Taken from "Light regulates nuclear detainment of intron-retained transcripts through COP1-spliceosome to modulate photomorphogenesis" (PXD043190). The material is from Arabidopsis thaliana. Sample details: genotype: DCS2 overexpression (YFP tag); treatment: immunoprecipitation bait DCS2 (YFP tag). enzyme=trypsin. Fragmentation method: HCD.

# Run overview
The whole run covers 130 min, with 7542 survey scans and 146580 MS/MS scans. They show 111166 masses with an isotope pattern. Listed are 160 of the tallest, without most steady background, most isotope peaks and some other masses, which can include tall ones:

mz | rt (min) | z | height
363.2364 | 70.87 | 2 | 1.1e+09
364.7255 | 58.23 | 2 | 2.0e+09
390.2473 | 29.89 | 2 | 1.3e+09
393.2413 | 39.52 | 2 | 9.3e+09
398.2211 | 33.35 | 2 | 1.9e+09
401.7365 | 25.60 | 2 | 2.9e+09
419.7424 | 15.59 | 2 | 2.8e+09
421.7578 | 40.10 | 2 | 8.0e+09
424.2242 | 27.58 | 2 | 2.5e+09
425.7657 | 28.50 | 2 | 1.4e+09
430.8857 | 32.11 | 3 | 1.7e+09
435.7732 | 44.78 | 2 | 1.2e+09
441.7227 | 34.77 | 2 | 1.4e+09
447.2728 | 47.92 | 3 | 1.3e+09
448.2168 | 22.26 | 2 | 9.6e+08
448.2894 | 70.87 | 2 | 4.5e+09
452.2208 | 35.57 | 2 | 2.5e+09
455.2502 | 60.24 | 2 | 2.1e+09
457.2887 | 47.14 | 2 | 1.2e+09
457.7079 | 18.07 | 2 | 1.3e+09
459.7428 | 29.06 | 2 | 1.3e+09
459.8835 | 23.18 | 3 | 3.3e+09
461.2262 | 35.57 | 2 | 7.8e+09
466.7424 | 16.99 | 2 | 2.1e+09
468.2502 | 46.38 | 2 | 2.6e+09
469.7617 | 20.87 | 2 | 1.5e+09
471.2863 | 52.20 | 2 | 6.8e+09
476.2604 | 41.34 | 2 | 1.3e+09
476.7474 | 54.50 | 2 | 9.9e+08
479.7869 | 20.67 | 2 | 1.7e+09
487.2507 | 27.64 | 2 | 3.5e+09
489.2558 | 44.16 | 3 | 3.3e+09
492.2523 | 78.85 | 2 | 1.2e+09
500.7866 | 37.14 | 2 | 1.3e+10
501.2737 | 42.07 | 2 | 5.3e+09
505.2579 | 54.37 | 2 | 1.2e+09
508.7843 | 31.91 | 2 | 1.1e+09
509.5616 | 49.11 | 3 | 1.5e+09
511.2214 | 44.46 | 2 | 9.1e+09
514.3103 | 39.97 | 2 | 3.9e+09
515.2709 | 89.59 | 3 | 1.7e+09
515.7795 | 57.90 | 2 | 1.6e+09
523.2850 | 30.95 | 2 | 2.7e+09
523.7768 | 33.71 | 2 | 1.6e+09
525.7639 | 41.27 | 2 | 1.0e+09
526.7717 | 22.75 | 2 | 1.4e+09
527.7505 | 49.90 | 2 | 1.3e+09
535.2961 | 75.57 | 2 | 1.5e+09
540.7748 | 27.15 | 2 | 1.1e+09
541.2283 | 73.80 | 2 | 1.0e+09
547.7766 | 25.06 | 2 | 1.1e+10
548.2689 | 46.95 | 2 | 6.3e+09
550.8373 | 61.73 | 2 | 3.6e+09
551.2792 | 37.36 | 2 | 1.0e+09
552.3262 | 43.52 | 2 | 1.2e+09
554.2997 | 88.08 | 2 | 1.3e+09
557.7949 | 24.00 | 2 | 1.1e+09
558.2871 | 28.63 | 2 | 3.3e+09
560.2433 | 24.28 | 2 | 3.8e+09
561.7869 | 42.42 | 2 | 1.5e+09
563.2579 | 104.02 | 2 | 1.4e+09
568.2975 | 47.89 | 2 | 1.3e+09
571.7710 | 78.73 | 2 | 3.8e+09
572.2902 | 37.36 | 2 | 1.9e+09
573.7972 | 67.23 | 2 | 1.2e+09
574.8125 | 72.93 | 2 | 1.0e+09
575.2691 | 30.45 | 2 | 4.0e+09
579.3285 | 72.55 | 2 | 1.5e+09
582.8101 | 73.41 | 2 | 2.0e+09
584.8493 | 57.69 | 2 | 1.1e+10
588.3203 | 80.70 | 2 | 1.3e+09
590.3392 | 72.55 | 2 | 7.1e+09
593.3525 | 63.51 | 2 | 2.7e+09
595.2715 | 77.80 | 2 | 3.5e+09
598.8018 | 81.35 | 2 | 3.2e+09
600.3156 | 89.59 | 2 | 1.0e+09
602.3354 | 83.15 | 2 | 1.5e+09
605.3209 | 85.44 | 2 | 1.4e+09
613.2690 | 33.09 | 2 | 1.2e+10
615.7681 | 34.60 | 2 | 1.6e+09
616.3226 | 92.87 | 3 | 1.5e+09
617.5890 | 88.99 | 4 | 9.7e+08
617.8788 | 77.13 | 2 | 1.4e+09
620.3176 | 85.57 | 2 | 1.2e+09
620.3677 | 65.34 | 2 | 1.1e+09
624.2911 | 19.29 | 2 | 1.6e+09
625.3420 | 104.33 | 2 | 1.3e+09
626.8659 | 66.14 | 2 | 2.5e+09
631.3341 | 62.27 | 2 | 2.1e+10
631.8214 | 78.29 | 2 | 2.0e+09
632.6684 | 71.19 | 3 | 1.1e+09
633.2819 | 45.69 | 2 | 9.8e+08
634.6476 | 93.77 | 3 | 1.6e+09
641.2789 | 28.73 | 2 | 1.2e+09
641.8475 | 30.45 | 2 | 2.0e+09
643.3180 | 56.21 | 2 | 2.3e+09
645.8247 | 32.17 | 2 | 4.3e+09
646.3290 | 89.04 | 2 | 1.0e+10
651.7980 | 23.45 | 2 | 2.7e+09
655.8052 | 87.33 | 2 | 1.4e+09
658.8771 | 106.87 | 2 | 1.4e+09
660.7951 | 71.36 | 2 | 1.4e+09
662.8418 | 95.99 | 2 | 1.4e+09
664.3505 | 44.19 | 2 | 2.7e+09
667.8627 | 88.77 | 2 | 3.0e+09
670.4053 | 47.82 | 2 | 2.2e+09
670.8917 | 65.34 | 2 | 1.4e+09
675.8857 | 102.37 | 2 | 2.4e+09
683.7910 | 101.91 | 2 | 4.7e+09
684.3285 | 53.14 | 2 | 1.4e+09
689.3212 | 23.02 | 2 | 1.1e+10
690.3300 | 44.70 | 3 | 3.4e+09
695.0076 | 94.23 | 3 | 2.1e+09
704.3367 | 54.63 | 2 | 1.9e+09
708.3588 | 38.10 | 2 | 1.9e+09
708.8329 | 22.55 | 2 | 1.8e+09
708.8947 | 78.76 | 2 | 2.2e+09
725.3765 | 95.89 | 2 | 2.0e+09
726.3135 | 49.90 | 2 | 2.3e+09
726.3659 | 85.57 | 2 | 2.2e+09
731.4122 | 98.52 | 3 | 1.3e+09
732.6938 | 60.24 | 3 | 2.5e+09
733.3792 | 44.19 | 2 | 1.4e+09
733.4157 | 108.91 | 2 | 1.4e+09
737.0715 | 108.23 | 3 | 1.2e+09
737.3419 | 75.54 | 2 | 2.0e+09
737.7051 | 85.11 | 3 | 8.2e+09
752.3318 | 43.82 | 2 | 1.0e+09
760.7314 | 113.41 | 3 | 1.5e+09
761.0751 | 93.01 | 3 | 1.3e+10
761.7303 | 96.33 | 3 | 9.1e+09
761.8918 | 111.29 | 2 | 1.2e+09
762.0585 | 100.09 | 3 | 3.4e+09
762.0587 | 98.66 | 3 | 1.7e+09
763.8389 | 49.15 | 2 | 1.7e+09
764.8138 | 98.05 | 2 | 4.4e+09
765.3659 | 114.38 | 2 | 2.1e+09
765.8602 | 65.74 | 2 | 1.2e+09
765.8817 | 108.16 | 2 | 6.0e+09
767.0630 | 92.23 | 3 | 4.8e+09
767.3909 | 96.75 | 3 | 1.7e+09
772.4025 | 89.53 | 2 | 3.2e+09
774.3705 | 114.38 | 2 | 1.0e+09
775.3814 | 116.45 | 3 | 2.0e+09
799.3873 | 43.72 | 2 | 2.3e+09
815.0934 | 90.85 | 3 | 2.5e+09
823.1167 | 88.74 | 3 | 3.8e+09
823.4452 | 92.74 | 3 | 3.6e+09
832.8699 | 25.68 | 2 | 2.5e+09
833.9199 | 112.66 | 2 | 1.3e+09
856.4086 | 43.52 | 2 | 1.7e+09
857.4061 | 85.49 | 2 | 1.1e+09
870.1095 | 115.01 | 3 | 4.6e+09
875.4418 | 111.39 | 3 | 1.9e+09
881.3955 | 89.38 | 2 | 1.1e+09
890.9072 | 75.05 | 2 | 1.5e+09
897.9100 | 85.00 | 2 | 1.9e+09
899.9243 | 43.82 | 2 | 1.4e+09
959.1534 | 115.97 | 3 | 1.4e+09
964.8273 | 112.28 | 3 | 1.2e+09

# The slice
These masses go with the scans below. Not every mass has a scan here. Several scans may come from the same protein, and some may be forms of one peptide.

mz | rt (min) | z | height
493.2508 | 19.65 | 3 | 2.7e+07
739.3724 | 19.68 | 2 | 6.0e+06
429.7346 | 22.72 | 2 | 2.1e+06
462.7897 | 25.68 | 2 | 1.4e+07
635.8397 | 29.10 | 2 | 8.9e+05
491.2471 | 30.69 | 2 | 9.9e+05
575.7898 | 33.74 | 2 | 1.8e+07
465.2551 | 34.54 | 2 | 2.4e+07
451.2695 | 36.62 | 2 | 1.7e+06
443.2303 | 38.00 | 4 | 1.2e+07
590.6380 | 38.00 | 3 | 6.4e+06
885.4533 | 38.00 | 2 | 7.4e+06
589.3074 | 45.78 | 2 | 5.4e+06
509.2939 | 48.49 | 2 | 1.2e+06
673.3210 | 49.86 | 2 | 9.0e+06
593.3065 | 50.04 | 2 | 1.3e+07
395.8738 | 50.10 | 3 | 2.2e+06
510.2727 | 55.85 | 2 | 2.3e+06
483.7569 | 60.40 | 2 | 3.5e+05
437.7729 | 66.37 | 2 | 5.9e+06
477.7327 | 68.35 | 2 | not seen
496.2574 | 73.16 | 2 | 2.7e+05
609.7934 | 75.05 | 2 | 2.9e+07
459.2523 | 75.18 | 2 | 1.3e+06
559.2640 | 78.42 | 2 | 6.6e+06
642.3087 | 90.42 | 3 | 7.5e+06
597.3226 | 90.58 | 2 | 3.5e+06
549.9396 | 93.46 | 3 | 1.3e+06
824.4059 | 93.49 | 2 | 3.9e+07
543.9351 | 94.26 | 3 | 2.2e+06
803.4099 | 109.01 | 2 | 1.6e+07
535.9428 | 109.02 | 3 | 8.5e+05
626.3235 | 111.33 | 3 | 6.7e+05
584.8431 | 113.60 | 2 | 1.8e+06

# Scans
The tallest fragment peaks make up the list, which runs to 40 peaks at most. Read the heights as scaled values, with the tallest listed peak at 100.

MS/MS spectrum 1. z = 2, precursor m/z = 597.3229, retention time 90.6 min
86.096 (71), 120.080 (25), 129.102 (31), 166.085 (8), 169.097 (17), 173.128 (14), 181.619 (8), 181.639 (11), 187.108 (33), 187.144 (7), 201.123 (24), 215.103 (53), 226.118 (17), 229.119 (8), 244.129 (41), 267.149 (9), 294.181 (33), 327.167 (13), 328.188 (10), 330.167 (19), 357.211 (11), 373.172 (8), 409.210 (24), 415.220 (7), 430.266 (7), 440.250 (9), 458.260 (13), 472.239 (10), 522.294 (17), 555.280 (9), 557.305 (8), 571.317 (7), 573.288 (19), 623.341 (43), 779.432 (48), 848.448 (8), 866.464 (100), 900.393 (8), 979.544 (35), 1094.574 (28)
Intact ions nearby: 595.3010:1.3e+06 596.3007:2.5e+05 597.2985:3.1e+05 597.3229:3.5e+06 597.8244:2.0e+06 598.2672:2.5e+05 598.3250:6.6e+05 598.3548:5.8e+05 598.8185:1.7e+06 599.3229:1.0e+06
Best hit: VDISGVTLDKF
Confidence: 0.99
Other candidates: none found
Protein: Large ribosomal subunit protein eL6x (RPL6C, Q9C9C5) (or a close relative)
Peak labels:
- 86.10: imm(L/I)
- 120.08: imm(F)
- 166.09: y1
- 173.13: internal-IS-CO
- 187.11: a2
- 201.12: internal-IS
- 215.10: b2
- 229.12: internal-DI
- 244.13: internal-DK
- 294.18: y2
- 328.19: b3
- 330.17: internal-TLD
- 357.21: internal-LDK
- 373.17: internal-DISG
- 409.21: y3
- 415.22: b4
- 458.26: internal-TLDK
- 472.24: b5
- 522.29: y4
- 571.32: b6
- 623.34: y5
- 779.43: y7
- 848.45: y8-H2O
- 866.46: y8
- 979.54: y9
- 1094.57: y10

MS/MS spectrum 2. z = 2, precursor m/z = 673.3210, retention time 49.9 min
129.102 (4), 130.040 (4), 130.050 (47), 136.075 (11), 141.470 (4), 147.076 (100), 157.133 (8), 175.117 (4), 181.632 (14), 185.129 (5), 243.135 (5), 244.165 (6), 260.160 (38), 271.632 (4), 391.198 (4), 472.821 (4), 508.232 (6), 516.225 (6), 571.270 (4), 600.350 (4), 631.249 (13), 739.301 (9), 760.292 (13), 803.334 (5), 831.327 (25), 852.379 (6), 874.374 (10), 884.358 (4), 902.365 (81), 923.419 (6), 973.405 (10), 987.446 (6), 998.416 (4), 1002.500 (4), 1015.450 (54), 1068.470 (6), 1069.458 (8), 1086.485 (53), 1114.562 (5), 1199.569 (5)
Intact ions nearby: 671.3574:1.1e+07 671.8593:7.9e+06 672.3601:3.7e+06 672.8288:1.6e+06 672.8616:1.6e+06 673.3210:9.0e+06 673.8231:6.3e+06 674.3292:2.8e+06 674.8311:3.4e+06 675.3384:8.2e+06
Best hit: YNTHDEAALAIQ
Confidence: 0.99
Other candidates: none found
Protein: Oligouridylate-binding protein 1A (UBP1A, Q9SYG4)
Peak labels:
- 130.05: y1-NH3
- 136.08: imm(Y)
- 147.08: y1
- 157.13: internal-AL-CO
- 185.13: internal-AL
- 243.14: y2-NH3
- 260.16: y2
- 508.23: b9²⁺
- 516.23: b4
- 631.25: b5
- 760.29: b6
- 803.33: a7
- 831.33: b7
- 874.37: a8
- 884.36: b8-H2O
- 902.37: b8
- 998.42: b9-NH3
- 1015.45: b9
- 1068.47: b10-H2O
- 1069.46: b10-NH3
- 1086.49: b10
- 1199.57: b11

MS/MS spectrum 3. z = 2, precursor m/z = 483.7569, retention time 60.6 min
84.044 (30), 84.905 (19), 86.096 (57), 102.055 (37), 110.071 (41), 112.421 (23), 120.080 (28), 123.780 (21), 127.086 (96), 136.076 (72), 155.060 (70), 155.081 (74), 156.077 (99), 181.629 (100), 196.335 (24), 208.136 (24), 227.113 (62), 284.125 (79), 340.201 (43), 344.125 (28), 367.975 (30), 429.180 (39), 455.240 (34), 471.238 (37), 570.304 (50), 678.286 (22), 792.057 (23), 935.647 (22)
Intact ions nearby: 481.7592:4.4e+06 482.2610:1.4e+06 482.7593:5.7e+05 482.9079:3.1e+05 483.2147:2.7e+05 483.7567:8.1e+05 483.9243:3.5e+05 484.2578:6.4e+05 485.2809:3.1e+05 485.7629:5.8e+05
Best hit: GPEIVMIAH
Confidence: 0.99
Other candidates: none found
Protein: Protein SIEVE ELEMENT OCCLUSION B (SEOB, Q9SS87)
Peak labels:
- 84.04: imm(E-H2O)
- 86.10: imm(L/I)
- 102.06: imm(E)
- 110.07: imm(H)
- 127.09: a2
- 155.08: b2
- 156.08: y1
- 227.11: y2
- 284.13: b3
- 340.20: y3
- 455.24: y8²⁺
- 471.24: y4
- 570.30: y5

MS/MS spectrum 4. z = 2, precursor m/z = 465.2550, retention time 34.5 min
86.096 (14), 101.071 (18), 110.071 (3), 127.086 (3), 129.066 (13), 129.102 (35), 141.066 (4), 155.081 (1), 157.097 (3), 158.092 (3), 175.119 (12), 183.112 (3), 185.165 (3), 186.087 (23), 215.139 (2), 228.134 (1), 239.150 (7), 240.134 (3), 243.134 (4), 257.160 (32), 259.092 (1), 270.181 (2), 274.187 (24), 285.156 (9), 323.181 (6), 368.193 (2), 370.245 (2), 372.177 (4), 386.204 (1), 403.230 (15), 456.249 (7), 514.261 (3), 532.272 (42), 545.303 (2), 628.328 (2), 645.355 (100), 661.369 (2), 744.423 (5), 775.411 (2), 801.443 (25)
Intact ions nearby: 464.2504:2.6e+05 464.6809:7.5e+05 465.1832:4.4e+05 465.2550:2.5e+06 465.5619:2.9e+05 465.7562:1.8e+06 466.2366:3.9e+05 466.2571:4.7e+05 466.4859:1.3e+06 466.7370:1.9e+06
Best hit: GAGVIEEVR
Confidence: 0.99
Other candidates: none found
Protein: Oligouridylate-binding protein 1A (UBP1A, Q9SYG4) (or a close relative)
Peak labels:
- 86.10: imm(L/I)
- 101.07: a2
- 129.07: b2
- 129.10: internal-GV-CO
- 157.10: internal-GV
- 158.09: a3
- 175.12: y1
- 186.09: b3
- 215.14: internal-IE-CO
- 228.13: internal-AGV
- 243.13: internal-IE
- 257.16: y2-NH3
- 259.09: internal-EE
- 270.18: internal-GVI
- 274.19: y2
- 285.16: b4
- 323.18: y5²⁺
- 372.18: internal-IEE
- 386.20: y3-NH3
- 403.23: y3
- 456.25: parent-H2O²⁺
- 514.26: y4-H2O
- 532.27: y4
- 628.33: y5-NH3
- 645.36: y5
- 744.42: y6
- 801.44: y7

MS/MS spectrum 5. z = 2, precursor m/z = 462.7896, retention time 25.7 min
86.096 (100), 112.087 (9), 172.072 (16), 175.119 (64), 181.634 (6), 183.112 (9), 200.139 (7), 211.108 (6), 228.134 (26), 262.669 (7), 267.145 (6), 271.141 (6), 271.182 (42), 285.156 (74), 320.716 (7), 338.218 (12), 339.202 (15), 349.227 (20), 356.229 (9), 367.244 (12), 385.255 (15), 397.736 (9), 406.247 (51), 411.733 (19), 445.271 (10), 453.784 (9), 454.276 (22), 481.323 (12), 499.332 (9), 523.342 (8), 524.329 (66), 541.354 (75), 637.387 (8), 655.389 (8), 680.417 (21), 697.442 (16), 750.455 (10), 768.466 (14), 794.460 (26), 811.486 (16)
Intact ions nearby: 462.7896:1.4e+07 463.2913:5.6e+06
Best hit: INGVPLRR
Confidence: 0.99
Other candidates: none found
Protein: Large ribosomal subunit protein eL6x (RPL6C, Q9C9C5) (or a close relative)
Peak labels:
- 86.10: imm(L/I)
- 112.09: imm(R-NH3)
- 172.07: internal-NG
- 175.12: y1
- 200.14: a2
- 211.11: b2-NH3
- 228.13: b2
- 262.67: y4-NH3²⁺
- 267.15: b3-H2O
- 271.14: internal-NGV
- 271.18: y4²⁺
- 285.16: b3
- 320.72: y5²⁺
- 349.23: y6²⁺
- 367.24: internal-PLR
- 397.74: y7-NH3²⁺
- 406.25: y7²⁺
- 453.78: parent-H2O²⁺
- 454.28: parent-NH3²⁺
- 523.34: y4-H2O
- 524.33: y4-NH3
- 541.35: y4
- 680.42: y6-NH3
- 697.44: y6
- 750.46: b7
- 794.46: y7-NH3
- 811.49: y7

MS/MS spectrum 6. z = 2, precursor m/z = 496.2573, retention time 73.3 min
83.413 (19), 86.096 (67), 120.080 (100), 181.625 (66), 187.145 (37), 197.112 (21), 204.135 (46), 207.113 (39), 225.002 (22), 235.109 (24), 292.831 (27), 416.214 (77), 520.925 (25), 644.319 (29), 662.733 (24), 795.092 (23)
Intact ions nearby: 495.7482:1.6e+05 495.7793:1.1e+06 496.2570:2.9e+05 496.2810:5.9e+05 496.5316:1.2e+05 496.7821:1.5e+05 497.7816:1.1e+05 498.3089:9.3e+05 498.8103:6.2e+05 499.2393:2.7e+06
Best hit: FSIDLPDGK
Confidence: 0.98
Other candidates: none found
Protein: Homogentisate 1,2-dioxygenase (HGO, Q9ZRA2)
Peak labels:
- 86.10: imm(L/I)
- 120.08: imm(F)
- 204.14: y2
- 207.11: a2
- 235.11: b2
- 416.21: y4
- 644.32: y6

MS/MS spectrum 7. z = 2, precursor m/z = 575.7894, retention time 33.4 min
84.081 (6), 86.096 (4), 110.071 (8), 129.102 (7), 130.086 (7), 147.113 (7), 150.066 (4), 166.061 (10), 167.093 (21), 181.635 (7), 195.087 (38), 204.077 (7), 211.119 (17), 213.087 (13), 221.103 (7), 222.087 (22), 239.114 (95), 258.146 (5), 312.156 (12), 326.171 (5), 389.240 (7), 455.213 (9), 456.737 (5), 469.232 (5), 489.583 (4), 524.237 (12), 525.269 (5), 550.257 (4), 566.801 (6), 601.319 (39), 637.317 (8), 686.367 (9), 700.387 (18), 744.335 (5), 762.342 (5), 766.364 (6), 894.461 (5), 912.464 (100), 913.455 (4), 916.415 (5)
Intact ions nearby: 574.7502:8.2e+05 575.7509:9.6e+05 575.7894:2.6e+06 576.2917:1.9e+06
Best hit: THPDVPDIEK
Confidence: 0.99
Other candidates: none found
Protein: 26S proteasome non-ATPase regulatory subunit 6 homolog (RPN7, Q93Y35)
Peak labels:
- 84.08: imm(K-NH3)
- 86.10: imm(L/I)
- 110.07: imm(H)
- 129.10: y1-H2O
- 130.09: y1-NH3
- 147.11: y1
- 211.12: a2
- 213.09: internal-PD
- 221.10: b2-H2O
- 239.11: b2
- 258.15: y2-H2O
- 312.16: internal-PDV
- 326.17: internal-PDI
- 389.24: y3
- 455.21: internal-PDIE
- 456.74: y8²⁺
- 524.24: internal-PDVPD
- 525.27: y9²⁺
- 550.26: b5
- 601.32: y5
- 637.32: internal-PDVPDI
- 700.39: y6
- 744.34: b7-H2O
- 762.34: b7
- 894.46: y8-H2O
- 912.46: y8

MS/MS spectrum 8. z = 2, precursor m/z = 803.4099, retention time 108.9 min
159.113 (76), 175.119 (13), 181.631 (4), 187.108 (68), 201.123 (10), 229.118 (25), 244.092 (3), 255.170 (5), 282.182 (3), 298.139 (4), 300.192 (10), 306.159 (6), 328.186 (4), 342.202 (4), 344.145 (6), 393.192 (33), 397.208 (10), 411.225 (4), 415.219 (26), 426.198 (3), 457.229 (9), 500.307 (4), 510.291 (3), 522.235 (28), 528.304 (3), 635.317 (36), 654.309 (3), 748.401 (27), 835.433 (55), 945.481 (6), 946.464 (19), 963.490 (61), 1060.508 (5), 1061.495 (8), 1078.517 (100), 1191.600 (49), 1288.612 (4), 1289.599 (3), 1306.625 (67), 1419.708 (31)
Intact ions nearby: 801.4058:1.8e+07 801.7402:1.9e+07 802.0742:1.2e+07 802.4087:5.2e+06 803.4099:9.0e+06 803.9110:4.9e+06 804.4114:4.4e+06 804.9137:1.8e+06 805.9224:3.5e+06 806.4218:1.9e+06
Best hit: SVLDLDQSLLESMR
Confidence: 0.99
Other candidates: none found
Protein: 26S proteasome non-ATPase regulatory subunit 6 homolog (RPN7, Q93Y35)
Peak labels:
- 159.11: a2
- 175.12: y1
- 187.11: b2
- 201.12: internal-SL
- 229.12: internal-LD
- 244.09: internal-DQ
- 282.18: b3-H2O
- 300.19: b3
- 306.16: y2
- 328.19: internal-VLD
- 342.20: internal-LDL
- 344.15: internal-DLD
- 393.19: y3
- 397.21: b4-H2O
- 415.22: b4
- 457.23: internal-LDLD
- 500.31: a5
- 510.29: b5-H2O
- 522.24: y4
- 528.30: b5
- 635.32: y5
- 748.40: y6
- 835.43: y7
- 945.48: y8-H2O
- 946.46: y8-NH3
- 963.49: y8
- 1060.51: y9-H2O
- 1061.50: y9-NH3
- 1078.52: y9
- 1191.60: y10
- 1288.61: y11-H2O
- 1289.60: y11-NH3
- 1306.63: y11
- 1419.71: y12

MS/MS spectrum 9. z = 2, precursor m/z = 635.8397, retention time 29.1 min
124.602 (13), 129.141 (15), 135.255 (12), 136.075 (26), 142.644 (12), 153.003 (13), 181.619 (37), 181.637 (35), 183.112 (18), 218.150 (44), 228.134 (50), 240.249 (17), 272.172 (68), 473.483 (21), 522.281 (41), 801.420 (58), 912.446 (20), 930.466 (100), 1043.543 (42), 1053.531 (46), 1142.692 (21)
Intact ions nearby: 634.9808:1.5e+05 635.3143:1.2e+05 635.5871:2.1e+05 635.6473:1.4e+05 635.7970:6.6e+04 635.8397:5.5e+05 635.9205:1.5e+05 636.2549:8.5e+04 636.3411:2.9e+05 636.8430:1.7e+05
Best hit: AGVLETNRPDAK
Confidence: 0.90
Other candidates: none found
Protein: 26S proteasome non-ATPase regulatory subunit 6 homolog (RPN7, Q93Y35)
Peak labels:
- 218.15: y2
- 228.13: b3
- 522.28: y9²⁺
- 801.42: y7
- 912.45: y8-H2O
- 930.47: y8
- 1043.54: y9
- 1053.53: b10

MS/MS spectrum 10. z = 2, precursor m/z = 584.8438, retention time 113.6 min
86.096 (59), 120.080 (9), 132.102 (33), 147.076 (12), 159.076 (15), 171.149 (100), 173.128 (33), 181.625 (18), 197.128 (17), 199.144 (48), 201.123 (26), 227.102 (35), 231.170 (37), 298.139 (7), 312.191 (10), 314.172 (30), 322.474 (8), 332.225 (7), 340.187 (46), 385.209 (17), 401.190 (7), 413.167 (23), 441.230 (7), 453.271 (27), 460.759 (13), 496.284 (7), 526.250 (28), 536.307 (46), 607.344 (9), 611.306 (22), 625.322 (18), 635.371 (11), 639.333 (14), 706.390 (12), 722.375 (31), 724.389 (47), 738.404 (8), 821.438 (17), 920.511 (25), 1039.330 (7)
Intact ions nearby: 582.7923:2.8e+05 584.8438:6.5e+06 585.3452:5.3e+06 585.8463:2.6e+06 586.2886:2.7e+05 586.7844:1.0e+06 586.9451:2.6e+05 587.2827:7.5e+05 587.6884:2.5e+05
Best hit: VVDAPEILTVL
Confidence: 0.99
Other candidates: none found
Protein: 26S proteasome non-ATPase regulatory subunit 6 homolog (RPN7, Q93Y35)
Peak labels:
- 86.10: imm(L/I)
- 132.10: y1
- 171.15: a2
- 173.13: internal-TV-CO
- 199.14: b2
- 201.12: internal-TV
- 227.10: internal-PE
- 231.17: y2
- 298.14: internal-APE
- 314.17: b3
- 340.19: internal-PEI
- 385.21: b4
- 413.17: internal-DAPE
- 453.27: internal-PEIL
- 611.31: b6
- 724.39: b7
- 920.51: b9-H2O

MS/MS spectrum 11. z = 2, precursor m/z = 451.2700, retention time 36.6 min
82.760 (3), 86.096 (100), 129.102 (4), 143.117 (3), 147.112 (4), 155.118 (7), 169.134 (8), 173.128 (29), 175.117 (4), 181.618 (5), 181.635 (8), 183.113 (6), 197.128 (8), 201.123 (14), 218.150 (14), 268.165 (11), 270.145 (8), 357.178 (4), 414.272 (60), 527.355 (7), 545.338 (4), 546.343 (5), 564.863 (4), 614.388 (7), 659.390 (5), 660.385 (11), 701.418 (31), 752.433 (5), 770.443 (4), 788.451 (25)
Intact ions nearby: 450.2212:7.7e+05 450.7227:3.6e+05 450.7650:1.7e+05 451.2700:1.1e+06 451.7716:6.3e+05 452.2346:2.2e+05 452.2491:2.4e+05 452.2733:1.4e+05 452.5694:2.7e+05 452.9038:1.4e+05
Best hit: LSSSLPVAK
Confidence: 0.99
Other candidates: none found
Protein: MMS19 nucleotide excision repair protein homolog (MMS19, Q0WVF8)
Peak labels:
- 86.10: imm(L/I)
- 129.10: y1-H2O
- 147.11: y1
- 169.13: internal-PV-CO
- 173.13: a2
- 183.11: b2-H2O
- 197.13: internal-PV
- 201.12: b2
- 218.15: y2
- 268.17: internal-PVA
- 270.15: b3-H2O
- 357.18: b4-H2O
- 414.27: y4
- 527.36: y5
- 614.39: y6
- 701.42: y7
- 770.44: y8-H2O
- 788.45: y8

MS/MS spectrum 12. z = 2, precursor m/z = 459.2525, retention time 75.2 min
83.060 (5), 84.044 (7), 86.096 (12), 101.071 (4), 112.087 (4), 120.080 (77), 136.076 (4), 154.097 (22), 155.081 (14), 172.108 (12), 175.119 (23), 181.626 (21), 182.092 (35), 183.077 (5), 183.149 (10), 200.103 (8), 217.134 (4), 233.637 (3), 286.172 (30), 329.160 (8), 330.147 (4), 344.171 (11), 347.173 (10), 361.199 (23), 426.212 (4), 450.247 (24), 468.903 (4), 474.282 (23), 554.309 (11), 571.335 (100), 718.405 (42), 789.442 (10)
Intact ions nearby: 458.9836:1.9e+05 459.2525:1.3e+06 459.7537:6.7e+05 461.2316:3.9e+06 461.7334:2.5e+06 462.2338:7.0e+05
Best hit: QAFPLWR
Confidence: 0.99
Other candidates: none found
Protein: Methylmalonate-semialdehyde dehydrogenase [acylating], mitochondrial (ALDH6B2, Q0WM29)
Peak labels:
- 84.04: imm(Q-NH3)
- 86.10: imm(L/I)
- 101.07: a1
- 112.09: imm(R-NH3)
- 120.08: imm(F)
- 172.11: a2
- 175.12: y1
- 182.09: b2-H2O
- 183.08: b2-NH3
- 200.10: b2
- 286.17: y4²⁺
- 329.16: b3-H2O
- 330.15: b3-NH3
- 344.17: y2-NH3
- 347.17: b3
- 361.20: y2
- 426.21: b4-H2O
- 450.25: parent-H2O²⁺
- 474.28: y3
- 554.31: y4-NH3
- 571.34: y4
- 718.41: y5
- 789.44: y6

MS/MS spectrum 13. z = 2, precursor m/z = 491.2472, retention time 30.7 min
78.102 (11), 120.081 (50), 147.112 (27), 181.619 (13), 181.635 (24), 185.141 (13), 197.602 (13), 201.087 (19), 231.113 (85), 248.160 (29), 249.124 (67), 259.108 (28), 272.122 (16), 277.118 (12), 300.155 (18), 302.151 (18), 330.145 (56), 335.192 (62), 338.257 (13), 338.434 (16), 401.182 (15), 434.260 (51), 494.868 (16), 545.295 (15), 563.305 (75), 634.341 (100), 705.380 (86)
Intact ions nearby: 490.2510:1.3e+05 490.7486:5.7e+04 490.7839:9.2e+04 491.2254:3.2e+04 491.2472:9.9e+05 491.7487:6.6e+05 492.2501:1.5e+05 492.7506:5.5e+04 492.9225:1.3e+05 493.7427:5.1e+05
Best hit: EFAAEVSTK
Confidence: 0.99
Other candidates: none found
Protein: Uncharacterized protein T6L1.21 (T6L1.21, Q9CAA2)
Peak labels:
- 120.08: imm(F)
- 147.11: y1
- 201.09: internal-AE
- 248.16: y2
- 249.12: a2
- 259.11: b2-H2O
- 272.12: internal-AAE
- 277.12: b2
- 300.16: internal-AEV
- 330.15: b3-H2O
- 335.19: y3
- 401.18: b4-H2O
- 434.26: y4
- 545.30: y5-H2O
- 563.31: y5
- 634.34: y6
- 705.38: y7

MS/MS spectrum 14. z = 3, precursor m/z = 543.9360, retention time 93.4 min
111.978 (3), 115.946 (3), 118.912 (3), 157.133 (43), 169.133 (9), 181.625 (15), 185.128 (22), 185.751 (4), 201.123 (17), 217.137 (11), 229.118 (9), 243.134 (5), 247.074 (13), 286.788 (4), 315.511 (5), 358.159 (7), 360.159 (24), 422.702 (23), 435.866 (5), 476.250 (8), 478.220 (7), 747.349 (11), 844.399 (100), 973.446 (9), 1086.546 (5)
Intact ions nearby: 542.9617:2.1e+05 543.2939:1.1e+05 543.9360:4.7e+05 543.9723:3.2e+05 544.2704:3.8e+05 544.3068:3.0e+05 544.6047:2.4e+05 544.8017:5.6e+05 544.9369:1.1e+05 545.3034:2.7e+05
Best hit: AILMDLEPGT[Dehydrated]MDSVR
Confidence: 0.35
Other candidates: none found
Protein: Tubulin beta-6 chain (TUBB6, P29514), if the peptide is right
Peak labels:
- 157.13: a2
- 185.13: b2
- 201.12: internal-DL-CO
- 229.12: internal-DL
- 243.13: internal-LE
- 247.07: internal-MD
- 360.16: internal-LMD
- 422.70: y8²⁺
- 476.25: y4
- 478.22: y9-H2O²⁺
- 747.35: y7
- 844.40: y8
- 973.45: y9
- 1086.55: y10

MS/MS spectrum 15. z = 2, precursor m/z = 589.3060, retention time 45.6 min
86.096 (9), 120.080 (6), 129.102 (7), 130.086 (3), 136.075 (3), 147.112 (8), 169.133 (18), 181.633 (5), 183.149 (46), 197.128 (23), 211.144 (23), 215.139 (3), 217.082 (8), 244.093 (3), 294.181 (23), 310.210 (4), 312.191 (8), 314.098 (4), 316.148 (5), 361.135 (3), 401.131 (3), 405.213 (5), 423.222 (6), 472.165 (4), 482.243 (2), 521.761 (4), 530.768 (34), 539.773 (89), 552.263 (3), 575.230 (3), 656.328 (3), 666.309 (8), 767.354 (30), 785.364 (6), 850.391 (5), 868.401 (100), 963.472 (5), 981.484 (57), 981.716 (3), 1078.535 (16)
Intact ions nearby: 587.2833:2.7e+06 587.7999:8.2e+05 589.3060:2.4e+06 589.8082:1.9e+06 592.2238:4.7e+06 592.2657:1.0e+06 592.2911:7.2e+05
Best hit: VPLTTNEEFK
Confidence: 0.99
Other candidates: none found
Protein: Methylmalonate-semialdehyde dehydrogenase [acylating], mitochondrial (ALDH6B2, Q0WM29)
Peak labels:
- 86.10: imm(L/I)
- 120.08: imm(F)
- 129.10: y1-H2O
- 130.09: y1-NH3
- 147.11: y1
- 169.13: a2
- 183.15: internal-PL-CO
- 197.13: b2
- 211.14: internal-PL
- 215.14: internal-LT
- 244.09: internal-NE
- 294.18: y2
- 310.21: b3
- 312.19: internal-PLT
- 405.21: y3-H2O
- 423.22: y3
- 482.24: y8-H2O²⁺
- 530.77: y9-H2O²⁺
- 539.77: y9²⁺
- 552.26: y4
- 666.31: y5
- 767.35: y6
- 850.39: y7-H2O
- 868.40: y7
- 963.47: y8-H2O
- 981.48: y8
- 1078.54: y9

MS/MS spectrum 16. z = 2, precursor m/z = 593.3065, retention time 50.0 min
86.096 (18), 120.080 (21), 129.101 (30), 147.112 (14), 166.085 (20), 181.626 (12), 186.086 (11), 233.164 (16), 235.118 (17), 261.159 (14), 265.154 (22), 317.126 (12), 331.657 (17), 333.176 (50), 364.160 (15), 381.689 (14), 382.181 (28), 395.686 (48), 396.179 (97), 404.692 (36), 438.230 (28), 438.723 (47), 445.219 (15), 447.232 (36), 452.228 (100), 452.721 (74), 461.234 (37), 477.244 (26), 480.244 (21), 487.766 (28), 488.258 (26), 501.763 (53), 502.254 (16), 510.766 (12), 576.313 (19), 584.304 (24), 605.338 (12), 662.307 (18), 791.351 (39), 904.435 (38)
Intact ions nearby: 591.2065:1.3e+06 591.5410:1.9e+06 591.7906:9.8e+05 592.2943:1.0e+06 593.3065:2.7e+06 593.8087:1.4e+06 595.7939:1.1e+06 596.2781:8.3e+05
Best hit: QGMKPHELVF
Confidence: 0.99
Other candidates: none found
Protein: Large ribosomal subunit protein eL6x (RPL6C, Q9C9C5) (or a close relative)
Peak labels:
- 86.10: imm(L/I)
- 120.08: imm(F)
- 166.09: y1
- 186.09: b2
- 235.12: internal-PH
- 265.15: y2
- 317.13: b3
- 331.66: b6-NH3²⁺
- 364.16: internal-PHE
- 395.69: b7-H2O²⁺
- 396.18: b7-NH3²⁺
- 404.69: b7²⁺
- 445.22: b4
- 452.23: b8-H2O²⁺
- 452.72: b8-NH3²⁺
- 461.23: b8²⁺
- 477.24: internal-PHEL
- 501.76: b9-H2O²⁺
- 502.25: b9-NH3²⁺
- 510.77: b9²⁺
- 576.31: internal-PHELV
- 584.30: parent-H2O²⁺
- 662.31: b6-NH3
- 791.35: b7-NH3
- 904.44: b8-NH3

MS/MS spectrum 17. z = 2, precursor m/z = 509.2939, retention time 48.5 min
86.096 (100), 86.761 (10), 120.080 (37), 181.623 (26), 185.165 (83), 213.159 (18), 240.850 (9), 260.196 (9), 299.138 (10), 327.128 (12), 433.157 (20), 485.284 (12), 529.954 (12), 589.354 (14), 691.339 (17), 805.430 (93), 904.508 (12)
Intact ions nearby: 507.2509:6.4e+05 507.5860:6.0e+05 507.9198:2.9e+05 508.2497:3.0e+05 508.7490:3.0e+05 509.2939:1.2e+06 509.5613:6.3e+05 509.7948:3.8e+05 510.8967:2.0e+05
Best hit: IVSESEILK
Confidence: 0.98
Other candidates: none found
Protein: Protein mago nashi homolog (MAGO, O23676)
Peak labels:
- 86.10: imm(L/I)
- 185.17: a2
- 213.16: b2
- 260.20: y2
- 433.16: internal-SESE
- 589.35: y5
- 805.43: y7

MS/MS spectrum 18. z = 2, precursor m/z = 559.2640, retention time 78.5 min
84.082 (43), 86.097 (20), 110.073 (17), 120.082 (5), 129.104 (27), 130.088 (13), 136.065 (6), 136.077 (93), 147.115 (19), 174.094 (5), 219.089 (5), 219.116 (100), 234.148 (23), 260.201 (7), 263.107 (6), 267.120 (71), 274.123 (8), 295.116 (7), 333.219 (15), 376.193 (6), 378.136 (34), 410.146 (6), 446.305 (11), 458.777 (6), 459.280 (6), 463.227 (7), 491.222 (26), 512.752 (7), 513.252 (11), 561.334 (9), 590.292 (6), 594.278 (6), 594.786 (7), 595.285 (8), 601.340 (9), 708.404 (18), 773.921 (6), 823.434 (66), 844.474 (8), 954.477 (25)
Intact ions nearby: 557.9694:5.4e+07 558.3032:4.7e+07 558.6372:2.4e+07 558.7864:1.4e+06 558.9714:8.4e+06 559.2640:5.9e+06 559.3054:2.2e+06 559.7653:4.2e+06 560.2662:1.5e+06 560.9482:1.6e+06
Best hit: YMDFDLVSK
Confidence: 0.99
Other candidates: none found
Protein: 26S proteasome non-ATPase regulatory subunit 6 homolog (RPN7, Q93Y35)
Peak labels:
- 84.08: imm(K-NH3)
- 86.10: imm(L/I)
- 120.08: imm(F)
- 129.10: y1-H2O
- 130.09: y1-NH3
- 136.08: imm(Y)
- 147.12: y1
- 234.15: y2
- 263.11: internal-DF
- 267.12: a2
- 295.12: b2
- 333.22: y3
- 376.19: internal-FDL
- 378.14: internal-DFD
- 410.15: b3
- 446.31: y4
- 491.22: internal-DFDL
- 561.33: y5
- 708.40: y6
- 823.43: y7
- 954.48: y8

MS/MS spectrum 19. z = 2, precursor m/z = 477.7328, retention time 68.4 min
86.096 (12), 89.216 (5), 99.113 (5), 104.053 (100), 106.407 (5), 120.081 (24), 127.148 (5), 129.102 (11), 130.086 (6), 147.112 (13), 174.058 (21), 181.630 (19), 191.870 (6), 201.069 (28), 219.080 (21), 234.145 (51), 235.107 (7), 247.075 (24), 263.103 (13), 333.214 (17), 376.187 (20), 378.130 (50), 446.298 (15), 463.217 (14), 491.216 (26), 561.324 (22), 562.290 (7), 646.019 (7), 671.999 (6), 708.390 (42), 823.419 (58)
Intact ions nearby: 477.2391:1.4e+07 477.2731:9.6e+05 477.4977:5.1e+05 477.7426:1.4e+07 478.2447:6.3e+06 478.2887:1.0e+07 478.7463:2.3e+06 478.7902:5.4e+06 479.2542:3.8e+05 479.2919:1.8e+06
Against scan 18, this peptide measures about 163.06 Da lighter. Recurring here: scan 18's y1, y2, y3, y4, y5, y6 and y7.
Best hit: MDFDLVSK
Confidence: 0.99
Other candidates: none found
Protein: 26S proteasome non-ATPase regulatory subunit 6 homolog (RPN7, Q93Y35)
Peak labels:
- 86.10: imm(L/I)
- 104.05: imm(M)
- 120.08: imm(F)
- 129.10: y1-H2O
- 130.09: y1-NH3
- 147.11: y1
- 219.08: a2
- 234.15: y2
- 235.11: internal-DF-CO
- 247.08: b2
- 263.10: internal-DF
- 333.21: y3
- 376.19: internal-FDL
- 378.13: internal-DFD
- 446.30: y4
- 491.22: internal-DFDL
- 561.32: y5
- 708.39: y6
- 823.42: y7

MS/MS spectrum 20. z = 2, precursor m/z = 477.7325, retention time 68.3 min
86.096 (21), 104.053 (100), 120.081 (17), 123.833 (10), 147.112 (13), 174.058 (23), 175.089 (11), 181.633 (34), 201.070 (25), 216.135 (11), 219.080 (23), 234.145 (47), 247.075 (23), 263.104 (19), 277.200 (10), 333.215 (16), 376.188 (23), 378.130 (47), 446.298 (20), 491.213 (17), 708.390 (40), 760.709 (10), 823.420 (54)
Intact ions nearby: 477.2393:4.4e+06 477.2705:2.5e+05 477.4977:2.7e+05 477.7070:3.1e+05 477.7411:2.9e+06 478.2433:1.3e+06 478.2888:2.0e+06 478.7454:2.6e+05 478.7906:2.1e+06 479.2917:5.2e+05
The same precursor as scan 19 and at about the same time. The peaks in common include scan 19's b2, y1, y2, y3, y4, y6 and y7.
Best hit: MDFDLVSK
Confidence: 0.99
Other candidates: none found
Protein: 26S proteasome non-ATPase regulatory subunit 6 homolog (RPN7, Q93Y35)
Peak labels:
- 86.10: imm(L/I)
- 104.05: imm(M)
- 120.08: imm(F)
- 147.11: y1
- 216.14: y2-H2O
- 219.08: a2
- 234.15: y2
- 247.08: b2
- 263.10: internal-DF
- 333.22: y3
- 376.19: internal-FDL
- 378.13: internal-DFD
- 446.30: y4
- 491.21: internal-DFDL
- 708.39: y6
- 823.42: y7

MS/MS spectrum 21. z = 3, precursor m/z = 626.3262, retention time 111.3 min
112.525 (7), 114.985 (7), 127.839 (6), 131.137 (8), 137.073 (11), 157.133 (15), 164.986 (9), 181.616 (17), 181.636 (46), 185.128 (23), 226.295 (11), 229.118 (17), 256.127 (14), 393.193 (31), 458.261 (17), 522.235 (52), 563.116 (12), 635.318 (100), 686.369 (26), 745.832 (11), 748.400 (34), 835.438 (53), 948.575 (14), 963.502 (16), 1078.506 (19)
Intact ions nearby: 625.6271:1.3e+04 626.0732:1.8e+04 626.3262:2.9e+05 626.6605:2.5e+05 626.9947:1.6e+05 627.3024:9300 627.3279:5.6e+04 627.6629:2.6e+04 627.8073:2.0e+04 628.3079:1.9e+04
Compared with scan 8, the neutral mass is about 271.15 Da heavier. The peaks in common include that scan's y3, y4, y5, y6, y7, y8 and y9. Moved by the same mass: scan 8's b2 to 458.26 (b5 here), b4 to 686.37 (b7 here).
Best hit: IASSVLDLDQSLLESMR
Confidence: 0.99
Other candidates: none found
Protein: 26S proteasome non-ATPase regulatory subunit 6 homolog (RPN7, Q93Y35)
Peak labels:
- 157.13: a2
- 185.13: b2
- 229.12: internal-LD
- 393.19: y3
- 458.26: b5
- 522.24: y4
- 635.32: y5
- 686.37: b7
- 748.40: y6
- 835.44: y7
- 963.50: y8
- 1078.51: y9

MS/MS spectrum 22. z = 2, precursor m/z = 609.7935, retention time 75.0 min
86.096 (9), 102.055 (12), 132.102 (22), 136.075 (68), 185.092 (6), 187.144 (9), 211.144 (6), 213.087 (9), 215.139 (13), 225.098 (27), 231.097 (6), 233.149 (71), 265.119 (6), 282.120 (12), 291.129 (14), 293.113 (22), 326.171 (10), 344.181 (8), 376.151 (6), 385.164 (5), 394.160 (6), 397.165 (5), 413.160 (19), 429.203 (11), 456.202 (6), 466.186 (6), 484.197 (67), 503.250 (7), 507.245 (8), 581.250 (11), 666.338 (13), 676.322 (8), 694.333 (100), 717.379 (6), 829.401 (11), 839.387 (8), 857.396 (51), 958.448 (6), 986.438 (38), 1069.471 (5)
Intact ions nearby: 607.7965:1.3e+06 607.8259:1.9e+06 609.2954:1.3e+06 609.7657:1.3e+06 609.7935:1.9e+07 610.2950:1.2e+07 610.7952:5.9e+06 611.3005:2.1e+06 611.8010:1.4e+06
Best hit: SHGMAPLYETL
Confidence: 0.99
Other candidates: none found
Protein: 26S proteasome non-ATPase regulatory subunit 6 homolog (RPN7, Q93Y35)
Peak labels:
- 86.10: imm(L/I)
- 102.06: imm(E)
- 132.10: y1
- 136.08: imm(Y)
- 211.14: internal-PL
- 213.09: internal-ET-H2O
- 215.14: y2-H2O
- 225.10: b2
- 231.10: internal-ET
- 233.15: y2
- 265.12: internal-YE-CO
- 282.12: b3
- 291.13: b6²⁺
- 293.11: internal-YE
- 344.18: y3-H2O
- 376.15: internal-YET-H2O
- 385.16: a4
- 394.16: internal-YET
- 397.17: internal-HGMA
- 413.16: b4
- 429.20: b8²⁺
- 456.20: a5
- 466.19: b5-H2O
- 484.20: b5
- 503.25: internal-PLYE
- 507.25: y4-H2O
- 581.25: b6
- 666.34: a7
- 676.32: b7-H2O
- 694.33: b7
- 717.38: y6-H2O
- 829.40: a8
- 839.39: b8-H2O
- 857.40: b8
- 958.45: a9
- 986.44: b9
- 1069.47: b10-H2O

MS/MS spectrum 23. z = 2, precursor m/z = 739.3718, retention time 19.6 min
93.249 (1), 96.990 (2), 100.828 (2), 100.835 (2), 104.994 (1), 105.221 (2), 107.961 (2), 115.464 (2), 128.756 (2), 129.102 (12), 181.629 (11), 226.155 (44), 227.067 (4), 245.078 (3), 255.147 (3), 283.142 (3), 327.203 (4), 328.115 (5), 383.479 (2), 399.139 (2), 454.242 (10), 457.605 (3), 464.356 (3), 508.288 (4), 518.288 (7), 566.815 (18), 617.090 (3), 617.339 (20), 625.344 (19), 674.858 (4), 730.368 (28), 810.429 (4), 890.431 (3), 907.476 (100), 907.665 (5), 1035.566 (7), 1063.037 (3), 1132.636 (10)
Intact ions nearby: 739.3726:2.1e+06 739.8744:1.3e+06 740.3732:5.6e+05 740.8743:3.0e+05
Best hit: EDTPKPGQPGQAPR
Confidence: 0.99
Other candidates: none found
Protein: Small ribosomal subunit protein eS26y (RPS26A, P49206) (or a close relative)
Peak labels:
- 226.16: internal-PK
- 227.07: b2-H2O
- 245.08: b2
- 255.15: y2-NH3
- 283.14: internal-PGQ
- 327.20: internal-TPK
- 328.12: b3-H2O
- 454.24: y9²⁺
- 508.29: internal-PKPGQ
- 518.29: y10²⁺
- 566.82: y11²⁺
- 617.34: y12²⁺
- 625.34: y6
- 674.86: y13²⁺
- 730.37: parent-H2O²⁺
- 810.43: y8
- 907.48: y9
- 1035.57: y10
- 1132.64: y11

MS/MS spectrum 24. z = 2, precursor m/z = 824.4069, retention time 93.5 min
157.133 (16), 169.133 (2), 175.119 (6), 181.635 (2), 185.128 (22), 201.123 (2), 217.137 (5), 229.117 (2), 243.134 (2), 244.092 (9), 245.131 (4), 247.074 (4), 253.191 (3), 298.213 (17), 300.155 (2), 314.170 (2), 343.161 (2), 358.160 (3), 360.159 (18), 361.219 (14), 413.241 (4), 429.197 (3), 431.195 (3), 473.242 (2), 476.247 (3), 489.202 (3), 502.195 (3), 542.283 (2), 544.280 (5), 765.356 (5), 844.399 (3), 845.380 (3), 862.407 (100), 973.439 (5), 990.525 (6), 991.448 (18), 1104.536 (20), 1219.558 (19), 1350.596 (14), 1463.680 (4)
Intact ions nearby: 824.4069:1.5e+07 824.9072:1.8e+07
Best hit: AILMDLEPGTMDSVR
Confidence: 0.99
Other candidates: none found
Protein: Tubulin beta-6 chain (TUBB6, P29514)
Peak labels:
- 157.13: a2
- 175.12: y1
- 185.13: b2
- 201.12: internal-DL-CO
- 217.14: internal-LM-CO
- 229.12: internal-DL
- 243.13: internal-LE
- 245.13: internal-LM
- 247.07: internal-MD
- 298.21: b3
- 358.16: internal-DLE
- 360.16: internal-LMD
- 361.22: y3
- 473.24: internal-ILMD
- 476.25: y4
- 489.20: internal-MDLE
- 502.20: internal-PGTMD
- 544.28: b5
- 765.36: y7
- 844.40: y8-H2O
- 845.38: y8-NH3
- 862.41: y8
- 973.44: y9-H2O
- 991.45: y9
- 1104.54: y10
- 1219.56: y11
- 1350.60: y12
- 1463.68: y13

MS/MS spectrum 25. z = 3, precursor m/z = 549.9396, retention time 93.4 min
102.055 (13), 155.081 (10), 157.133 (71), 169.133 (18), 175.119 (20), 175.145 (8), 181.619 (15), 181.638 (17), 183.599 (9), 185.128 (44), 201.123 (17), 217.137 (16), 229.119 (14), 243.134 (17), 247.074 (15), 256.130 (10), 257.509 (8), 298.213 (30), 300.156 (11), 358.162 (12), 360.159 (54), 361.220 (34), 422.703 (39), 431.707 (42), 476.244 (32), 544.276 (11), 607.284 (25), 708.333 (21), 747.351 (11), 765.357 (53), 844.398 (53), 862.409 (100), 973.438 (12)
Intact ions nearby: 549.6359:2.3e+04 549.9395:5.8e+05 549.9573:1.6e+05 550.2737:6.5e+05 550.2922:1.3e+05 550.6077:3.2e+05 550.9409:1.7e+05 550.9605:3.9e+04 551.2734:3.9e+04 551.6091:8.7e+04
The same neutral mass as scan 24, at another charge and at about the same time. Shared peaks include scan 24's b2, b3, b5, y1, y3, y4, y7 and y8.
Best hit: AILMDLEPGTMDSVR
Confidence: 0.99
Other candidates: none found
Protein: Tubulin beta-6 chain (TUBB6, P29514)
Peak labels:
- 102.06: imm(E)
- 155.08: internal-PG
- 157.13: a2
- 175.12: y1
- 185.13: b2
- 201.12: internal-DL-CO
- 229.12: internal-DL
- 243.13: internal-LE
- 247.07: internal-MD
- 256.13: internal-PGT
- 298.21: b3
- 358.16: internal-DLE
- 360.16: internal-LMD
- 361.22: y3
- 422.70: y8-H2O²⁺
- 431.71: y8²⁺
- 476.24: y4
- 544.28: b5
- 607.28: y5
- 708.33: y6
- 747.35: y7-H2O
- 765.36: y7
- 844.40: y8-H2O
- 862.41: y8
- 973.44: y9-H2O

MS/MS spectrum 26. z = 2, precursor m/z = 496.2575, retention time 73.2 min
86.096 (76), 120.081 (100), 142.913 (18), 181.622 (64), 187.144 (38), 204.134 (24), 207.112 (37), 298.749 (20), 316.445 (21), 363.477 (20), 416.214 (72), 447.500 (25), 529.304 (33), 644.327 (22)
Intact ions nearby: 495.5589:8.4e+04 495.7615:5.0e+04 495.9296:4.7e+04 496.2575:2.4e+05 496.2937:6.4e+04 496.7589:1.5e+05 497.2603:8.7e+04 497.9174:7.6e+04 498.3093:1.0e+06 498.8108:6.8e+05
Same precursor as scan 6 and at about the same time. Recurring here: that scan's y2, y4 and y6.
Best hit: FSIDLPDGK
Confidence: 0.99
Other candidates: none found
Protein: Homogentisate 1,2-dioxygenase (HGO, Q9ZRA2)
Peak labels:
- 86.10: imm(L/I)
- 120.08: imm(F)
- 204.13: y2
- 207.11: a2
- 416.21: y4
- 529.30: y5
- 644.33: y6

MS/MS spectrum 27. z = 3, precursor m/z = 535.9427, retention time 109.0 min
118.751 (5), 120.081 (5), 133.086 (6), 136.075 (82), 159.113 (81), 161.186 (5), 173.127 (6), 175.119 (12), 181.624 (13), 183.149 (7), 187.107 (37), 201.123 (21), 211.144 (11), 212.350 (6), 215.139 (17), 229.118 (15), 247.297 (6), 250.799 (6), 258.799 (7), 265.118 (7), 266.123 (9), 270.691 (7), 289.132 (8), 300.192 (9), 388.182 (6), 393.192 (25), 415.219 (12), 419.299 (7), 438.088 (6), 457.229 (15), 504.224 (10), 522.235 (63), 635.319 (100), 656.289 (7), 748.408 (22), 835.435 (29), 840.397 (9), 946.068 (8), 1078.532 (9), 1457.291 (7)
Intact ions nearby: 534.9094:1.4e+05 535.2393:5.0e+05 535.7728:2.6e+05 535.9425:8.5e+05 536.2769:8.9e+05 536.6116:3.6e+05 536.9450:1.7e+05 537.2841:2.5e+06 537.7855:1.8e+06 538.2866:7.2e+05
The same neutral mass as scan 8, in a different charge state and at about the same time. Recurring here: that scan's b3, b4, y1, y3, y4, y5, y6 and y7.
Best hit: SVLDLDQSLLESMR
Confidence: 0.99
Other candidates: none found
Protein: 26S proteasome non-ATPase regulatory subunit 6 homolog (RPN7, Q93Y35)
Peak labels:
- 159.11: a2
- 173.13: internal-SL-CO
- 175.12: y1
- 187.11: b2
- 201.12: internal-SL
- 229.12: internal-LD
- 289.13: y2-NH3
- 300.19: b3
- 393.19: y3
- 415.22: b4
- 457.23: internal-LDLD
- 504.22: y4-H2O
- 522.24: y4
- 635.32: y5
- 748.41: y6
- 835.44: y7

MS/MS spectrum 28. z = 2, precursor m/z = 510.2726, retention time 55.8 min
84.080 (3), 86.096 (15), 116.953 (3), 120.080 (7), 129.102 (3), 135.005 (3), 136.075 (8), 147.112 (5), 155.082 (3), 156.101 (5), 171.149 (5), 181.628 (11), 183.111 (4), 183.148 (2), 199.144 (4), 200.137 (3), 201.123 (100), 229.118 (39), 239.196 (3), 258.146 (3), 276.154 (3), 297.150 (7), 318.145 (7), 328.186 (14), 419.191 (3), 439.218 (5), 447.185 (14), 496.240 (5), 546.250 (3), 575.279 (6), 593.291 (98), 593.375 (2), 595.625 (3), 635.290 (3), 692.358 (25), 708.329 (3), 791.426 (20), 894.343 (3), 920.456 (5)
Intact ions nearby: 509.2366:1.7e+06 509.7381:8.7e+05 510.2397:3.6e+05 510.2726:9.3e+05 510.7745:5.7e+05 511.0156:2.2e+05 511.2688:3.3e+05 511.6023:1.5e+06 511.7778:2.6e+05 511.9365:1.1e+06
Best hit: DIVVPGYEK
Confidence: 0.99
Other candidates: none found
Protein: Methylmalonate-semialdehyde dehydrogenase [acylating], mitochondrial (ALDH6B2, Q0WM29)
Peak labels:
- 84.08: imm(K-NH3)
- 86.10: imm(L/I)
- 129.10: y1-H2O
- 136.08: imm(Y)
- 147.11: y1
- 155.08: internal-PG
- 171.15: internal-VV-CO
- 199.14: internal-VV
- 201.12: a2
- 229.12: b2
- 258.15: y2-H2O
- 276.15: y2
- 297.15: y5²⁺
- 318.15: internal-PGY
- 328.19: b3
- 439.22: y3
- 447.19: internal-PGYE
- 496.24: y4
- 575.28: y5-H2O
- 593.29: y5
- 692.36: y6
- 791.43: y7

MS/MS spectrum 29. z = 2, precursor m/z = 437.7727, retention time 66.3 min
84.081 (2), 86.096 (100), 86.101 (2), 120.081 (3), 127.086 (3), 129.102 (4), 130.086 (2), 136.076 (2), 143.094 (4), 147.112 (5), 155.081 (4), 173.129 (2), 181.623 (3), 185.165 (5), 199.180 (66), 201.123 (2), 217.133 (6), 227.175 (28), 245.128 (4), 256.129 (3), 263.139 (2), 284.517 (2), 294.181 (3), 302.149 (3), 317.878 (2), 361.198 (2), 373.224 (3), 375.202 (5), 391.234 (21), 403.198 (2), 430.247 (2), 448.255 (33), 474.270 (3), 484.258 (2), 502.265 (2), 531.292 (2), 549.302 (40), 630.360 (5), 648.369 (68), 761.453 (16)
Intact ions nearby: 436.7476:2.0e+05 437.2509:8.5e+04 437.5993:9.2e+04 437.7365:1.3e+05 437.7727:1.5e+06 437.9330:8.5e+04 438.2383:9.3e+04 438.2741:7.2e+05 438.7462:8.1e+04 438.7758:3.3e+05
Best hit: LLVTGPFK
Confidence: 0.99
Other candidates: none found
Protein: Large ribosomal subunit protein eL6x (RPL6C, Q9C9C5) (or a close relative)
Peak labels:
- 84.08: imm(K-NH3)
- 86.10: imm(L/I)
- 120.08: imm(F)
- 127.09: internal-GP-CO
- 129.10: y1-H2O
- 130.09: y1-NH3
- 147.11: y1
- 155.08: internal-GP
- 173.13: internal-VT-CO
- 199.18: a2
- 201.12: internal-VT
- 217.13: internal-PF-CO
- 227.18: b2
- 245.13: internal-PF
- 256.13: internal-TGP
- 294.18: y2
- 302.15: internal-GPF
- 373.22: y3-H2O
- 391.23: y3
- 403.20: internal-TGPF
- 430.25: y4-H2O
- 448.26: y4
- 531.29: y5-H2O
- 549.30: y5
- 630.36: y6-H2O
- 648.37: y6
- 761.45: y7

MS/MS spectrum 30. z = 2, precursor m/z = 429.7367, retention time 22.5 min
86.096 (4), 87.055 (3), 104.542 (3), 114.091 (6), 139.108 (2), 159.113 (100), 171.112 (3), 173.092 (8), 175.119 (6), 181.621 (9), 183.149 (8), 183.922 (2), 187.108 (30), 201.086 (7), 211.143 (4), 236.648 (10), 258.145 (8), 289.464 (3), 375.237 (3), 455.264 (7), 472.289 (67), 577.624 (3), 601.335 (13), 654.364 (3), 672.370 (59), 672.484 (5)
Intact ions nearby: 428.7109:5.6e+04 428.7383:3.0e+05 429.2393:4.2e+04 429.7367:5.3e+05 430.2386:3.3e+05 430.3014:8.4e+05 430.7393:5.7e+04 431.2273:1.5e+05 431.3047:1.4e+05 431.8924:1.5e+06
Best hit: SVAEPISR
Confidence: 0.99
Other candidates: none found
Protein: Internal alternative NAD(P)H-ubiquinone oxidoreductase A1, mitochondrial (NDA1, Q8GWA1) (or a close relative)
Peak labels:
- 86.10: imm(L/I)
- 159.11: a2
- 171.11: internal-VA
- 173.09: internal-AE-CO
- 175.12: y1
- 183.15: internal-PI-CO
- 187.11: b2
- 201.09: internal-AE
- 211.14: internal-PI
- 236.65: y4²⁺
- 258.15: b3
- 375.24: y3
- 455.26: y4-NH3
- 472.29: y4
- 601.34: y5
- 654.36: y6-H2O
- 672.37: y6

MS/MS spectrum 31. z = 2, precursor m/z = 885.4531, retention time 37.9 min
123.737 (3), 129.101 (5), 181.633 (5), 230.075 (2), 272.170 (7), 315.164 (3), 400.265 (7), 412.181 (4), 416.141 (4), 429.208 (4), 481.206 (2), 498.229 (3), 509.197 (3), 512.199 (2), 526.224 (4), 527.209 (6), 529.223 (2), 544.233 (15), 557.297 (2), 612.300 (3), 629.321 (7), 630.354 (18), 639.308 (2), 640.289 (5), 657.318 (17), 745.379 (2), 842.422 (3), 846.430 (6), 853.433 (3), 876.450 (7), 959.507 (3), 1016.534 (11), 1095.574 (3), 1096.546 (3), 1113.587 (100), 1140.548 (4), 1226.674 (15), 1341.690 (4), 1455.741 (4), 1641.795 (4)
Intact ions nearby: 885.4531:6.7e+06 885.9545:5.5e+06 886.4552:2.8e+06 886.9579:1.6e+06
Best hit: KGENDLPGLTDTEKPR
Confidence: 0.99
Other candidates: none found
Protein: Small ribosomal subunit protein eS6z (RPS6A, O48549)
Peak labels:
- 230.08: internal-ND
- 272.17: y2
- 315.16: b3
- 400.27: y3
- 412.18: b4-NH3
- 416.14: internal-GEND
- 429.21: b4
- 526.22: b5-H2O
- 527.21: b5-NH3
- 544.23: b5
- 557.30: y10²⁺
- 612.30: b12-H2O²⁺
- 629.32: a6
- 630.35: y5
- 639.31: b6-H2O
- 640.29: b6-NH3
- 657.32: b6
- 745.38: y6
- 846.43: y7
- 876.45: parent-H2O²⁺
- 959.51: y8
- 1016.53: y9
- 1095.57: y10-H2O
- 1096.55: y10-NH3
- 1113.59: y10
- 1140.55: b11
- 1226.67: y11
- 1341.69: y12
- 1455.74: y13
- 1641.80: y15

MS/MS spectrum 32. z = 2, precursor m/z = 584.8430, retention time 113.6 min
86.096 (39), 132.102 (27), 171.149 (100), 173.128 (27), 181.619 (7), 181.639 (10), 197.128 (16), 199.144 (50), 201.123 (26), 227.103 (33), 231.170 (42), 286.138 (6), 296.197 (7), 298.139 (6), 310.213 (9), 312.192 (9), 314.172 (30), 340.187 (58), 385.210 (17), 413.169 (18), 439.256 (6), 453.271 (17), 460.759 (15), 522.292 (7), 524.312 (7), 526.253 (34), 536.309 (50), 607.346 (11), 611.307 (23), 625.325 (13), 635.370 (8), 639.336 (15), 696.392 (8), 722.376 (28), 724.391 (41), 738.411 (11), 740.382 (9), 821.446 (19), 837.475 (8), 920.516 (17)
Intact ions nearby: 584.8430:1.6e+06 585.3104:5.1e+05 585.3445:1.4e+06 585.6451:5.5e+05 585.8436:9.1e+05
Same precursor as scan 10 and at about the same time. The peaks in common include scan 10's b2, b3, b4, b6, b7, y1 and y2.
Best hit: VVDAPEILTVL
Confidence: 0.99
Other candidates: none found
Protein: 26S proteasome non-ATPase regulatory subunit 6 homolog (RPN7, Q93Y35)
Peak labels:
- 86.10: imm(L/I)
- 132.10: y1
- 171.15: a2
- 173.13: internal-TV-CO
- 199.14: b2
- 201.12: internal-TV
- 227.10: internal-PE
- 231.17: y2
- 286.14: internal-VDA
- 298.14: internal-APE
- 314.17: b3
- 340.19: internal-PEI
- 385.21: b4
- 413.17: internal-DAPE
- 453.27: internal-PEIL
- 611.31: b6
- 696.39: a7
- 724.39: b7
- 837.48: b8
- 920.52: b9-H2O

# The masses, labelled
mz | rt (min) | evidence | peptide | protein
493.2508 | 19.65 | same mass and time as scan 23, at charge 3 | EDTPKPGQPGQAPR | RPS26A (or a close relative)
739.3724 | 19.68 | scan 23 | EDTPKPGQPGQAPR | RPS26A (or a close relative)
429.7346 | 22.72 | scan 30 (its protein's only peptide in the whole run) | SVAEPISR | NDA1 (or a close relative) (rests on one peptide)
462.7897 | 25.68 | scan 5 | INGVPLRR | RPL6C (or a close relative)
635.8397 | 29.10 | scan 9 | AGVLETNRPDAK | RPN7
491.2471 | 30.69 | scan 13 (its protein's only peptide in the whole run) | EFAAEVSTK | T6L1.21 (rests on one peptide)
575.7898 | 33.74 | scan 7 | THPDVPDIEK | RPN7
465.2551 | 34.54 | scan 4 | GAGVIEEVR | UBP1A (or a close relative)
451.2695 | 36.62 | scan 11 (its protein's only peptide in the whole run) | LSSSLPVAK | MMS19 (rests on one peptide)
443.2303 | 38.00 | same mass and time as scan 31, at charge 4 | KGENDLPGLTDTEKPR | RPS6A
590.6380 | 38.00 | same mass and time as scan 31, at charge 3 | KGENDLPGLTDTEKPR | RPS6A
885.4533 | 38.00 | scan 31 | KGENDLPGLTDTEKPR | RPS6A
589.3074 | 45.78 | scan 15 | VPLTTNEEFK | ALDH6B2
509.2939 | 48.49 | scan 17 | IVSESEILK | MAGO
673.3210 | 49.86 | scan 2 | YNTHDEAALAIQ | UBP1A
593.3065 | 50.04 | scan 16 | QGMKPHELVF | RPL6C (or a close relative)
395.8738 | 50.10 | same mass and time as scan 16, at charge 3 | QGMKPHELVF | RPL6C (or a close relative)
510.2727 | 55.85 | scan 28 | DIVVPGYEK | ALDH6B2
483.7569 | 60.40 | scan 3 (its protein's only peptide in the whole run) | GPEIVMIAH | SEOB (rests on one peptide)
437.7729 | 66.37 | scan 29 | LLVTGPFK | RPL6C (or a close relative)
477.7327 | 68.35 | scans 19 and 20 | MDFDLVSK | RPN7
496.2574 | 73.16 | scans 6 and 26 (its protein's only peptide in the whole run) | FSIDLPDGK | HGO (rests on one peptide)
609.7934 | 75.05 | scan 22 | SHGMAPLYETL | RPN7
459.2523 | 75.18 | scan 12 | QAFPLWR | ALDH6B2
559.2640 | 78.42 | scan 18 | YMDFDLVSK | RPN7
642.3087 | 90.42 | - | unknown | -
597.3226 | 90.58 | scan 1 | VDISGVTLDKF | RPL6C (or a close relative)
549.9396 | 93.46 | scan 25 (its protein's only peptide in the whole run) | AILMDLEPGTMDSVR | TUBB6 (rests on one peptide)
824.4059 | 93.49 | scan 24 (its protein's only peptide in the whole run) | AILMDLEPGTMDSVR | TUBB6 (rests on one peptide)
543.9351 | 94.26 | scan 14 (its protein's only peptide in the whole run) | AILMDLEPGT[Dehydrated]MDSVR (only a guess) | TUBB6, if the peptide is right (rests on one peptide)
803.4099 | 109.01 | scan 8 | SVLDLDQSLLESMR | RPN7
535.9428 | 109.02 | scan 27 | SVLDLDQSLLESMR | RPN7
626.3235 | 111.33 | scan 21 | IASSVLDLDQSLLESMR | RPN7
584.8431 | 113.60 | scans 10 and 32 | VVDAPEILTVL | RPN7

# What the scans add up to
- Scans 1, 5, 16 and 29: 4 peptides of Large ribosomal subunit protein eL6x (RPL6C, Q9C9C5). These scans cover residues 118-133, 146-156 and 224-233 of its 233 residues. Each could also come from a close relative.
- Scans 2 and 4: 2 peptides of Oligouridylate-binding protein 1A (UBP1A, Q9SYG4). These scans cover residues 293-301 and 313-324 of its 426 residues. 1 of the peptides could also come from a close relative.
- Scans 7, 8, 9, 10, 18, 19, 20, 21, 22, 27 and 32: 8 peptides of 26S proteasome non-ATPase regulatory subunit 6 homolog (RPN7, Q93Y35). These scans cover residues 23-32, 45-72, 149-157, 238-248 and 349-360 of its 387 residues.
- Scans 12, 15 and 28: 3 peptides of Methylmalonate-semialdehyde dehydrogenase [acylating], mitochondrial (ALDH6B2, Q0WM29). These scans cover residues 145-154, 162-168 and 461-469 of its 607 residues.